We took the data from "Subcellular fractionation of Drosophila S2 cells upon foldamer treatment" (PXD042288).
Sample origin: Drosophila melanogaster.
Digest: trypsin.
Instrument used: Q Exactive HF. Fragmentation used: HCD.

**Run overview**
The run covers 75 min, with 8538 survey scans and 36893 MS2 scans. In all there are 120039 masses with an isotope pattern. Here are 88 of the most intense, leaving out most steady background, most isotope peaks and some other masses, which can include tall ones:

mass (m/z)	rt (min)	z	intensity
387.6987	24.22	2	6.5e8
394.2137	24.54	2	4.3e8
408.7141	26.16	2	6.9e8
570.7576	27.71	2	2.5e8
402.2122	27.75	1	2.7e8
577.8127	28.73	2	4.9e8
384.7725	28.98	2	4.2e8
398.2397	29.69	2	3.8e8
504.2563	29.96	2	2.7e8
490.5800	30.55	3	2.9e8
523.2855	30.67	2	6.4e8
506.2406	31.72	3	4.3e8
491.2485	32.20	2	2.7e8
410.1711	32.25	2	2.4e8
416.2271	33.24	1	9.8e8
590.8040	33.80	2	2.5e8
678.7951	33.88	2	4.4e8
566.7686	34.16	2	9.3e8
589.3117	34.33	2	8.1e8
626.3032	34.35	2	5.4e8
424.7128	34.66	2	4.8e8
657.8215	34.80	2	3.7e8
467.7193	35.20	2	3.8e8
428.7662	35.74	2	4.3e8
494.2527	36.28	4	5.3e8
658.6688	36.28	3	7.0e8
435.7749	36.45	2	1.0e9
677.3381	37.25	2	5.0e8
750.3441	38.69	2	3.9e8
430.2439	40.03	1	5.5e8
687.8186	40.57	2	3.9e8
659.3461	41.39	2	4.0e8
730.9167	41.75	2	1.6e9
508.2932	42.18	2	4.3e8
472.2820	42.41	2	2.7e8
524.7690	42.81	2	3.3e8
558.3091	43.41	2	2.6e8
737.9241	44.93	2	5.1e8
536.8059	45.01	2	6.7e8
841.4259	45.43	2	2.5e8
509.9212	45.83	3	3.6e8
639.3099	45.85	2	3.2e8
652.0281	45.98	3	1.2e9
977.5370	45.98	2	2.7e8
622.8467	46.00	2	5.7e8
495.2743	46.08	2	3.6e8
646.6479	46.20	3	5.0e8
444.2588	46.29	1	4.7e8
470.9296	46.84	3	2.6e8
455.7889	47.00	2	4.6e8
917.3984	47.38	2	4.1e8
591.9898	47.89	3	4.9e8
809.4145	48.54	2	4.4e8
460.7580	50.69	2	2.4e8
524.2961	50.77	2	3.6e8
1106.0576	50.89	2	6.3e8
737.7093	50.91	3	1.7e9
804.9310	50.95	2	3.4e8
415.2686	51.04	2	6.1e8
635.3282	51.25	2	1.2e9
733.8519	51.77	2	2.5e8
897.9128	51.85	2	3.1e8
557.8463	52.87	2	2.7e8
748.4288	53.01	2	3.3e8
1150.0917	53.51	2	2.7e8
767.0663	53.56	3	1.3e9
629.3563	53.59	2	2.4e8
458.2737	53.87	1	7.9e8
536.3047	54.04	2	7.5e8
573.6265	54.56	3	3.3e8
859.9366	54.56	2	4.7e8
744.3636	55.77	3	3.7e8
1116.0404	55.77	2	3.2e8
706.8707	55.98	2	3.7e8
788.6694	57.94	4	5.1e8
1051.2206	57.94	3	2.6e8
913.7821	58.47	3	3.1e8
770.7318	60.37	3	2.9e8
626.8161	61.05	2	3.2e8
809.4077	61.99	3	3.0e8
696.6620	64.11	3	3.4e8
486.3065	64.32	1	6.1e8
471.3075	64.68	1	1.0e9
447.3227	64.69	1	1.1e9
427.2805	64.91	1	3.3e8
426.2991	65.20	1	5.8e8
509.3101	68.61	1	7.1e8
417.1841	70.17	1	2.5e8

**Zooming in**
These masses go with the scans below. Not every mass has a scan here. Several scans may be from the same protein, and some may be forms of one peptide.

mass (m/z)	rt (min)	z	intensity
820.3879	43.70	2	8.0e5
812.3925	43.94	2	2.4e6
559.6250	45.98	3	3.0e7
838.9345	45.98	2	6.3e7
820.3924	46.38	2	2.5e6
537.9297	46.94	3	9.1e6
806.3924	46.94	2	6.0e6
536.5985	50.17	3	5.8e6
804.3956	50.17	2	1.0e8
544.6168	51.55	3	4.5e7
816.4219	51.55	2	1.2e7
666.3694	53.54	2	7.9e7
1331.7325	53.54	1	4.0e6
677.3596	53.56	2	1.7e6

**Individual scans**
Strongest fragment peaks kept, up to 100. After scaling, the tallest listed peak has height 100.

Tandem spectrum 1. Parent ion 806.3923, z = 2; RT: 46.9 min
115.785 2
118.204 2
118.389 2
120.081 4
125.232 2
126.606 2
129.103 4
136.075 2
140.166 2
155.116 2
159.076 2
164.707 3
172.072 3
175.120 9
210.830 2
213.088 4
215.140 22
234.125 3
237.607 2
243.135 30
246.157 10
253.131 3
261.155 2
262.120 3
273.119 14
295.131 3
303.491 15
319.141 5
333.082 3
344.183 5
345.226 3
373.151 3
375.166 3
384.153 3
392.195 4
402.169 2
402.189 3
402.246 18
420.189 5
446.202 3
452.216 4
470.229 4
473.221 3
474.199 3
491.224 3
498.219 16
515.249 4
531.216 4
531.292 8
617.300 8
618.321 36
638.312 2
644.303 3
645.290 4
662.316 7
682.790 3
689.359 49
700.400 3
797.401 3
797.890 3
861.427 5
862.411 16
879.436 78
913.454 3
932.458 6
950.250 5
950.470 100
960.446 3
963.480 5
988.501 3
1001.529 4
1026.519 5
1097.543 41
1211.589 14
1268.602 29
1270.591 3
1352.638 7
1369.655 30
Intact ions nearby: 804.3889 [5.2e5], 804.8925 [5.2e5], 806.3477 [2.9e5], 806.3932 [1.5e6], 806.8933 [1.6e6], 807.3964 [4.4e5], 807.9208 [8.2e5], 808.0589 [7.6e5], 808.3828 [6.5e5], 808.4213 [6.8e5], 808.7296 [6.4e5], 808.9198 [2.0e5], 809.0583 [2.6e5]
Best candidate: LETGNFAW[Trp->Kynurenin]ASEGVAR (90%)
Fragment ions:
  120.081 F immonium
  159.076 internal TG
  172.072 internal GN
  175.120 y1
  215.140 a2
  234.125 internal NF-CO
  243.135 b2
  246.157 y2
  262.120 internal NF
  273.119 internal TGN
  319.141 internal GNF
  344.183 b3
  345.226 y3
  402.246 y4
  420.189 internal TGNF
  498.219 b5-NH3
  515.249 b5
  531.292 y5
  618.321 y6
  644.303 b6-H2O
  645.290 b6-NH3
  662.316 b6
  689.359 y7
  797.890 precursor-NH3++
  861.427 y8-H2O
  862.411 y8-NH3
  879.436 y8
  932.458 y9-H2O
  950.470 y9
  1097.543 y10
  1211.589 y11
  1268.602 y12
  1352.638 y13-NH3
  1369.655 y13

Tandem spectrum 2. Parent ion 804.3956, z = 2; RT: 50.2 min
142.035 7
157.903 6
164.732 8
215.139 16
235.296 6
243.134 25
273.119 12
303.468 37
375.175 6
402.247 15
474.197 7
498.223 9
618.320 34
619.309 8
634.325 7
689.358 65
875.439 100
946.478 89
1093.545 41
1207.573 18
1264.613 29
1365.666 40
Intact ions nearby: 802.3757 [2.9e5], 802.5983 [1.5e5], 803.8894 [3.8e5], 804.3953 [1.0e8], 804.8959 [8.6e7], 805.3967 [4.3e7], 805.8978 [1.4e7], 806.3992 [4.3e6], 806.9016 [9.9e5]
Against scan 1, this peptide measures about 3.99 Da lighter. Shared peaks include scan 1's b2, y4, y6 and y7. Shifted by that mass: scan 1's y8 to 875.439, y9 to 946.478, y10 to 1093.545, y11 to 1207.573, y12 to 1264.613.
Best candidate: LETGNFAWASEGVAR (99%)
Fragment ions:
  215.139 a2
  243.134 b2
  273.119 internal TGN
  402.247 y4
  474.197 internal WASE
  498.223 b5-NH3
  618.320 y6
  689.358 y7
  875.439 y8
  946.478 y9
  1093.545 y10
  1207.573 y11
  1264.613 y12
  1365.666 y13

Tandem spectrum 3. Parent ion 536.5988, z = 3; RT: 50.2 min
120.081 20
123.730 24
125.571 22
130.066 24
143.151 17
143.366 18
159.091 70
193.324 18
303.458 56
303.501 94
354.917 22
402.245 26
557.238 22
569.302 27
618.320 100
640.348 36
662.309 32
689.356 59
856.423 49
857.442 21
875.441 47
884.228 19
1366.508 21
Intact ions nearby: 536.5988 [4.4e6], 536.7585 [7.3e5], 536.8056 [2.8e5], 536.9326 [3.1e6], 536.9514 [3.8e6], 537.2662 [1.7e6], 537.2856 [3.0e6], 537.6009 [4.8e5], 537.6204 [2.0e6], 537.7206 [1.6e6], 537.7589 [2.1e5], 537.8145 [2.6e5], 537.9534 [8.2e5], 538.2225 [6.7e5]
Same neutral mass as scan 2, at another charge and at about the same time. Shared peaks include that scan's y4, y6, y7 and y8.
Best candidate: LETGNFAWASEGVAR (90%)
Fragment ions:
  120.081 F immonium
  159.091 W immonium
  402.245 y4
  618.320 y6
  662.309 b6
  689.356 y7
  875.441 y8

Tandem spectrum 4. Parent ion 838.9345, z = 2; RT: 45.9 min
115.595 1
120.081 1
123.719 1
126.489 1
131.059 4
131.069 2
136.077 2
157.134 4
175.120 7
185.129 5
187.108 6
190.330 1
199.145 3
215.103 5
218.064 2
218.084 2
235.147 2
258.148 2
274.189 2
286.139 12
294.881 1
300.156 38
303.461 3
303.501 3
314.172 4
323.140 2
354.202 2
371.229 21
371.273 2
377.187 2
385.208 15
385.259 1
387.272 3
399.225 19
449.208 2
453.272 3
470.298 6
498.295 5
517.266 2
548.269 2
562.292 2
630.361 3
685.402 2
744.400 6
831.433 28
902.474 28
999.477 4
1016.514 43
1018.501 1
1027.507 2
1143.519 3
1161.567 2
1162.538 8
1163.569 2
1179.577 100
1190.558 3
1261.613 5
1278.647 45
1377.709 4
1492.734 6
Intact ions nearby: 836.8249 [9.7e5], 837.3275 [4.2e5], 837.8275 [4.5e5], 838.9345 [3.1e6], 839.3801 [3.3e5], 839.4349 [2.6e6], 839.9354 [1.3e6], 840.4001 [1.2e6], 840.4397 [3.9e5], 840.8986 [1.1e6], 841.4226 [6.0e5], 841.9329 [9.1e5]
Best candidate: IADVVYNASNNELVR (99%)
Fragment ions:
  136.077 Y immonium
  157.134 a2
  175.120 y1
  185.129 b2
  187.108 internal DV-CO
  199.145 internal VV
  215.103 internal DV
  274.189 y2
  286.139 internal ADV
  300.156 b3
  314.172 internal DVV
  371.229 a4
  385.208 internal ADVV
  387.272 y3
  399.225 b4
  470.298 a5
  498.295 b5
  630.361 y5
  744.400 y6
  831.433 y7
  902.474 y8
  999.477 y9-NH3
  1016.514 y9
  1161.567 b11
  1162.538 y10-NH3
  1179.577 y10
  1261.613 y11-NH3
  1278.647 y11
  1377.709 y12
  1492.734 y13

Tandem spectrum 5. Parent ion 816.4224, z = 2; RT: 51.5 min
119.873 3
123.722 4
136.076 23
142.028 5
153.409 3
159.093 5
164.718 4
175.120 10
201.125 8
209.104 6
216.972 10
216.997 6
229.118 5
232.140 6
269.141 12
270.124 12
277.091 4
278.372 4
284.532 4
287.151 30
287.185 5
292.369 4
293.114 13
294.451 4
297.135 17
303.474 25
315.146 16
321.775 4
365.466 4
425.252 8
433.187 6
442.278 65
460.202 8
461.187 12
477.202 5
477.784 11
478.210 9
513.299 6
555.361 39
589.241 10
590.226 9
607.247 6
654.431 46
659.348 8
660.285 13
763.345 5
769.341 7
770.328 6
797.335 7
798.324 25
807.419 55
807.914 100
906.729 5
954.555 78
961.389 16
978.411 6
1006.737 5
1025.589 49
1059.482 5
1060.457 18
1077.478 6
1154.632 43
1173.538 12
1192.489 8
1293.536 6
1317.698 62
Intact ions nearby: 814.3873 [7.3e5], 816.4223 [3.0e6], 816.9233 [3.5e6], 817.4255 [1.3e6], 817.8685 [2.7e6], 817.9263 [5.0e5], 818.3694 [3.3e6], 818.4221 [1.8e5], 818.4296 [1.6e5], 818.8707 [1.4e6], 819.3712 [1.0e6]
Best candidate: QWYEAHYVLPLGR (99%)
Fragment ions:
  136.076 Y immonium
  159.093 W immonium
  175.120 y1
  209.104 internal AH
  232.140 y2
  287.151 a2
  293.114 internal YE
  297.135 b2-H2O
  315.146 b2
  425.252 y4-NH3
  442.278 y4
  460.202 b3-H2O
  461.187 b3-NH3
  477.784 y8++
  478.210 b3
  513.299 y9++
  555.361 y5
  589.241 b4-H2O
  590.226 b4-NH3
  607.247 b4
  654.431 y6
  659.348 y11++
  660.285 b5-H2O
  797.335 b6-H2O
  798.324 b6-NH3
  807.419 precursor-H2O++
  807.914 precursor-NH3++
  954.555 y8
  961.389 b7-NH3
  978.411 b7
  1025.589 y9
  1059.482 b8-H2O
  1060.457 b8-NH3
  1077.478 b8
  1154.632 y10
  1173.538 b9-NH3
  1317.698 y11

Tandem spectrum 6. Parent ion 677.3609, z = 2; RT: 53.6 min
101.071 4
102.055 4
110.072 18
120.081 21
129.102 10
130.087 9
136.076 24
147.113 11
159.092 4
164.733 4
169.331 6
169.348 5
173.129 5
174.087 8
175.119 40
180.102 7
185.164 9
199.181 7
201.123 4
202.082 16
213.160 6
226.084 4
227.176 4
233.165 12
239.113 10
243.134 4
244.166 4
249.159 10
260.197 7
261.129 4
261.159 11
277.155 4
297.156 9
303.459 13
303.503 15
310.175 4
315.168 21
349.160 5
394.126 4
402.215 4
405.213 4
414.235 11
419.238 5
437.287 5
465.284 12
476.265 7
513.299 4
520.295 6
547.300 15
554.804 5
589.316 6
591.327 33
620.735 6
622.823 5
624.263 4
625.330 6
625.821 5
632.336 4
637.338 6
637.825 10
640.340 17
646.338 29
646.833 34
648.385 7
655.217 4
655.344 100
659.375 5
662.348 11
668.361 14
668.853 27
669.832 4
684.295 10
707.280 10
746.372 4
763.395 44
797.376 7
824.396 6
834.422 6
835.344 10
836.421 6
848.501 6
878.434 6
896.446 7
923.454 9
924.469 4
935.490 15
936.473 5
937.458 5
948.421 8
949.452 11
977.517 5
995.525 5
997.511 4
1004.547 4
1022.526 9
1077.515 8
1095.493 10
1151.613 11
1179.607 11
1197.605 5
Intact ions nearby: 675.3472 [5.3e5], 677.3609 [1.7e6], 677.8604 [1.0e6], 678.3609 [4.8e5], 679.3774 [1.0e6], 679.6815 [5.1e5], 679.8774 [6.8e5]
Best candidate: NSIVVIDATPFR plus a sodium ion in place of a proton (+21.982 Da), site not determined (90%)
Fragment ions:
  120.081 F immonium
  174.087 a2
  175.119 y1
  202.082 b2
  297.156 b3-H2O
  315.168 b3
  402.215 y3-NH3
  414.235 b4
  419.238 y3
  513.299 b5
  520.295 y4
  591.327 y5
  668.361 precursor-H2O++
  668.853 precursor-NH3++
  746.372 b7-NH3
  763.395 b7
  824.396 y7-NH3
  834.422 b8
  923.454 y8-NH3
  935.490 b9
  1022.526 y9-NH3
  1151.613 a11
  1179.607 b11

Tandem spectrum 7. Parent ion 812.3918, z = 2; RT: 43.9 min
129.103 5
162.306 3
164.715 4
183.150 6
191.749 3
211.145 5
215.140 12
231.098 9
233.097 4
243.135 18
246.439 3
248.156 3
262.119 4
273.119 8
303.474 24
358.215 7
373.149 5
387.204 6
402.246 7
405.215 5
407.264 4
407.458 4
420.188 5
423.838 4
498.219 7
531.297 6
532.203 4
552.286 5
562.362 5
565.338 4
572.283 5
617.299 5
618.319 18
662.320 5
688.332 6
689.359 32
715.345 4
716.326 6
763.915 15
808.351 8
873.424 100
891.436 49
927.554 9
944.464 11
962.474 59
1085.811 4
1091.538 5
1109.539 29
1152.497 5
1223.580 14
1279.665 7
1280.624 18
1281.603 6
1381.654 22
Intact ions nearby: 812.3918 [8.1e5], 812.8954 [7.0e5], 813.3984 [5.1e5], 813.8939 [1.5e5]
Against scan 2, this peptide measures about 15.99 Da heavier. The peaks in common include scan 2's b2, y4, y6 and y7. Moved by the same mass: scan 2's y8 to 891.436, y9 to 962.474, y10 to 1109.539, y11 to 1223.580, y12 to 1280.624.
Best candidate: LETGNFAW[Oxidation]ASEGVAR (90%)
Fragment ions:
  215.140 a2
  231.098 internal ET
  243.135 b2
  262.119 internal NF
  273.119 internal TGN
  402.246 y4
  420.188 internal TGNF
  498.219 b5-NH3
  531.297 y5
  618.319 y6
  662.320 b6
  689.359 y7
  715.345 b7-H2O
  716.326 b7-NH3
  873.424 y8-H2O
  891.436 y8
  944.464 y9-H2O
  962.474 y9
  1091.538 y10-H2O
  1109.539 y10
  1223.580 y11
  1280.624 y12
  1381.654 y13

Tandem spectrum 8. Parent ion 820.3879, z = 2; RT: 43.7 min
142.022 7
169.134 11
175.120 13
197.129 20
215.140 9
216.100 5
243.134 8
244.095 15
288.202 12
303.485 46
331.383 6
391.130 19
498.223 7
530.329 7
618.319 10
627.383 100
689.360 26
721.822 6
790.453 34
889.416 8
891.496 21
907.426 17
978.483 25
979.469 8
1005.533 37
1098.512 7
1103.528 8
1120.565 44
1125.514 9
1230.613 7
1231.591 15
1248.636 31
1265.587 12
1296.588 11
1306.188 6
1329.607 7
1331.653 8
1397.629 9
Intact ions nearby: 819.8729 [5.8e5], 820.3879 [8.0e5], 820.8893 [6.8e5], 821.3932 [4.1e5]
Against scan 2, the neutral mass is about 31.98 Da heavier. The peaks in common include that scan's b2, y6 and y7. Moved by the same mass: scan 2's y8 to 907.426, y9 to 978.483, y10 to 1125.514, y12 to 1296.588, y13 to 1397.629.
Best candidate: LETGNFAW[Dioxidation]ASEGVAR (90%)
Fragment ions:
  175.120 y1
  215.140 a2
  243.134 b2
  498.223 b5-NH3
  618.319 y6
  689.360 y7
  889.416 y8-H2O
  907.426 y8
  978.483 y9
  1125.514 y10
  1296.588 y12
  1397.629 y13

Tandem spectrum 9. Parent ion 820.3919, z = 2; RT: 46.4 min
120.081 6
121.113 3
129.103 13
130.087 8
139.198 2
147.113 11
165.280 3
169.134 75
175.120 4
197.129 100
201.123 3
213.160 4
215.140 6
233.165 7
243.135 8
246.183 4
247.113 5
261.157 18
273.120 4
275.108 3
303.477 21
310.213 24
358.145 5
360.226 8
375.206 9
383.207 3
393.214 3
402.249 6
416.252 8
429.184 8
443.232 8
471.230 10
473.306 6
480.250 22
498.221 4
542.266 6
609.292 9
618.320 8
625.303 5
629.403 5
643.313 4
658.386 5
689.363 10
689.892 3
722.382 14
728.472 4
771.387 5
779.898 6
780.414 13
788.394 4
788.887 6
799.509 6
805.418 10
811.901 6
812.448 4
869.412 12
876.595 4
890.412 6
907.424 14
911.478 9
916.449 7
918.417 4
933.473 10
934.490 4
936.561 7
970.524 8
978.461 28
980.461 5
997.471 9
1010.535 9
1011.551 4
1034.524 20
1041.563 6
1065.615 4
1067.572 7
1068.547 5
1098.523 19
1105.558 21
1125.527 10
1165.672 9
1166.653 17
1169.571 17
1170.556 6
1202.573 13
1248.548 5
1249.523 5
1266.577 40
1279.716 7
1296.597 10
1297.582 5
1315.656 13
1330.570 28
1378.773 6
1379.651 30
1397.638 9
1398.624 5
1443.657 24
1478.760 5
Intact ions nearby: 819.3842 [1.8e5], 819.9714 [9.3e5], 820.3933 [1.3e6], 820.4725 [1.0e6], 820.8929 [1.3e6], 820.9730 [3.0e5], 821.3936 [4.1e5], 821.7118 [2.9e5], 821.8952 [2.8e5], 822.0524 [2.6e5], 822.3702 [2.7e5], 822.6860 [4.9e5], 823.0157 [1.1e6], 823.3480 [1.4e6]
Same precursor as scan 8, but 3 min later. The peaks in common include that scan's y1, y6, y7, y8, y9, y10, y12 and y13.
Best candidate: LETGNFAW[Dioxidation]ASEGVAR (90%)
Fragment ions:
  120.081 F immonium
  175.120 y1
  215.140 a2
  243.135 b2
  402.249 y4
  498.221 b5-NH3
  618.320 y6
  689.363 y7
  890.412 y8-NH3
  907.424 y8
  978.461 y9
  1125.527 y10
  1296.597 y12
  1379.651 y13-H2O
  1397.638 y13

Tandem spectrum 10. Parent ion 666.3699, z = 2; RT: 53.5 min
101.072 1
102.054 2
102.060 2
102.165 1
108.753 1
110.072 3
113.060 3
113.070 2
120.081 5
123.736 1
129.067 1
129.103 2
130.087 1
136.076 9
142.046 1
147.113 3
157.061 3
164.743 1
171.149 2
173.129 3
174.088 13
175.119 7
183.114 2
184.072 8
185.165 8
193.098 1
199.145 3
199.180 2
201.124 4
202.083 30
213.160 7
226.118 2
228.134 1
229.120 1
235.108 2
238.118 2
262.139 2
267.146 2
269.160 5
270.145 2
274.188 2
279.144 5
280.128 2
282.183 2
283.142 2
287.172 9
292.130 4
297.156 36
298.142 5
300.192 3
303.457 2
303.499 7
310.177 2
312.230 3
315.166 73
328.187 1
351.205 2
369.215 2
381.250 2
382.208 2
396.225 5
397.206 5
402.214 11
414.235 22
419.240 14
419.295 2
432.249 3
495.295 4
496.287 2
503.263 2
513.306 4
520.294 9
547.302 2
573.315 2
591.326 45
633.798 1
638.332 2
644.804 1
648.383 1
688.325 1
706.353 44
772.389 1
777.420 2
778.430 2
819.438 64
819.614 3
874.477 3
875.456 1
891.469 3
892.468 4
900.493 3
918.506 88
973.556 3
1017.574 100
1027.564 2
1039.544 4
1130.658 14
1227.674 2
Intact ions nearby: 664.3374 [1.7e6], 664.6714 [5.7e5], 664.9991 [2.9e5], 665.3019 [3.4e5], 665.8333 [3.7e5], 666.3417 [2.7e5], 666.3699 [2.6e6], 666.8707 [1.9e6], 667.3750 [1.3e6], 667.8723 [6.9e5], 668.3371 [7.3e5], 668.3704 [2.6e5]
Relative to scan 6, the neutral mass is about 21.98 Da lighter. Recurring here: scan 6's b2, b3, b4, b5, y1, y3, y4 and y5.
Best candidate: NSIVVIDATPFR (99%)
Fragment ions:
  120.081 F immonium
  171.149 internal VV-CO
  173.129 internal SI-CO
  174.088 a2
  175.119 y1
  183.114 internal SI-H2O
  184.072 b2-H2O
  185.165 internal IV-CO
  199.145 internal VV
  201.124 internal SI
  202.083 b2
  213.160 internal IV
  229.120 internal ID
  270.145 internal ATP
  282.183 internal SIV-H2O
  287.172 a3
  297.156 b3-H2O
  298.142 b3-NH3
  300.192 internal SIV
  312.230 internal IVV
  315.166 b3
  328.187 internal VID
  396.225 b4-H2O
  397.206 b4-NH3
  402.214 y3-NH3
  414.235 b4
  419.240 y3
  495.295 b5-H2O
  503.263 y4-NH3
  513.306 b5
  520.294 y4
  573.315 y5-H2O
  591.326 y5
  706.353 y6
  819.438 y7
  900.493 y8-H2O
  918.506 y8
  1017.574 y9
  1130.658 y10

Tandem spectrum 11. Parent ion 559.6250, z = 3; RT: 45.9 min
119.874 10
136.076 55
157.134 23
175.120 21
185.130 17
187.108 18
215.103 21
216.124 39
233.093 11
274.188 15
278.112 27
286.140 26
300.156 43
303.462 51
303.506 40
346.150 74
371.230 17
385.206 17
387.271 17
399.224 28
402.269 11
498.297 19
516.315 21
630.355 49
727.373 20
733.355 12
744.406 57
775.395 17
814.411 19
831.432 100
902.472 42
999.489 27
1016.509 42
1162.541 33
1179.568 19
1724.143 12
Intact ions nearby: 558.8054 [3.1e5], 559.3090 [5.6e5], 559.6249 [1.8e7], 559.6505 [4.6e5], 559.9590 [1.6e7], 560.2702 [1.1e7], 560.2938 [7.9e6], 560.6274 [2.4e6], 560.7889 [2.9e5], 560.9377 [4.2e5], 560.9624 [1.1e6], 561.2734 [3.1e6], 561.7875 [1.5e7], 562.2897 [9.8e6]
The same neutral mass as scan 4, in a different charge state and at about the same time. Recurring here: that scan's y2, y3, y5, y6, y7, y8, y9 and y10.
Best candidate: IADVVYNASNNELVR (99%)
Fragment ions:
  136.076 Y immonium
  157.134 a2
  175.120 y1
  185.130 b2
  187.108 internal DV-CO
  215.103 internal DV
  274.188 y2
  278.112 internal YN
  286.140 internal ADV
  300.156 b3
  371.230 a4
  385.206 internal ADVV
  387.271 y3
  399.224 b4
  498.297 b5
  516.315 y4
  630.355 y5
  727.373 y6-NH3
  744.406 y6
  775.395 b7
  814.411 y7-NH3
  831.432 y7
  902.472 y8
  999.489 y9-NH3
  1016.509 y9
  1162.541 y10-NH3
  1179.568 y10

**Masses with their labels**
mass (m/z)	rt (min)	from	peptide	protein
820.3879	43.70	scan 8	LETGNFAW[Dioxidation]ASEGVAR	RpS8
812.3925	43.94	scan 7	LETGNFAW[Oxidation]ASEGVAR	RpS8
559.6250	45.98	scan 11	IADVVYNASNNELVR	RpS8
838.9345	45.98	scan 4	IADVVYNASNNELVR	RpS8
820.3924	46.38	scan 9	LETGNFAW[Dioxidation]ASEGVAR	RpS8
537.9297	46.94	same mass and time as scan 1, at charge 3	LETGNFAW[Trp->Kynurenin]ASEGVAR	RpS8
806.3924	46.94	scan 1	LETGNFAW[Trp->Kynurenin]ASEGVAR	RpS8
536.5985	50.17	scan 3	LETGNFAWASEGVAR	RpS8
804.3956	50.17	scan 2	LETGNFAWASEGVAR	RpS8
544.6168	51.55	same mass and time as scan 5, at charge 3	QWYEAHYVLPLGR	RpS8
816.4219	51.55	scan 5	QWYEAHYVLPLGR	RpS8
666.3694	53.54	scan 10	NSIVVIDATPFR	RpS8
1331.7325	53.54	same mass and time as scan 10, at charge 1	NSIVVIDATPFR	RpS8
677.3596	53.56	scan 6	NSIVVIDATPFR plus a sodium ion in place of a proton (+21.982 Da), site not determined	RpS8

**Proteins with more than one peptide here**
- Scans 1, 2, 3, 4, 5, 6, 7, 8, 9, 10 and 11: 4 peptides of Small ribosomal subunit protein eS8 (RpS8, Q8MLY8). These scans cover residues 60-74, 78-92 and 99-123 of its 208 residues.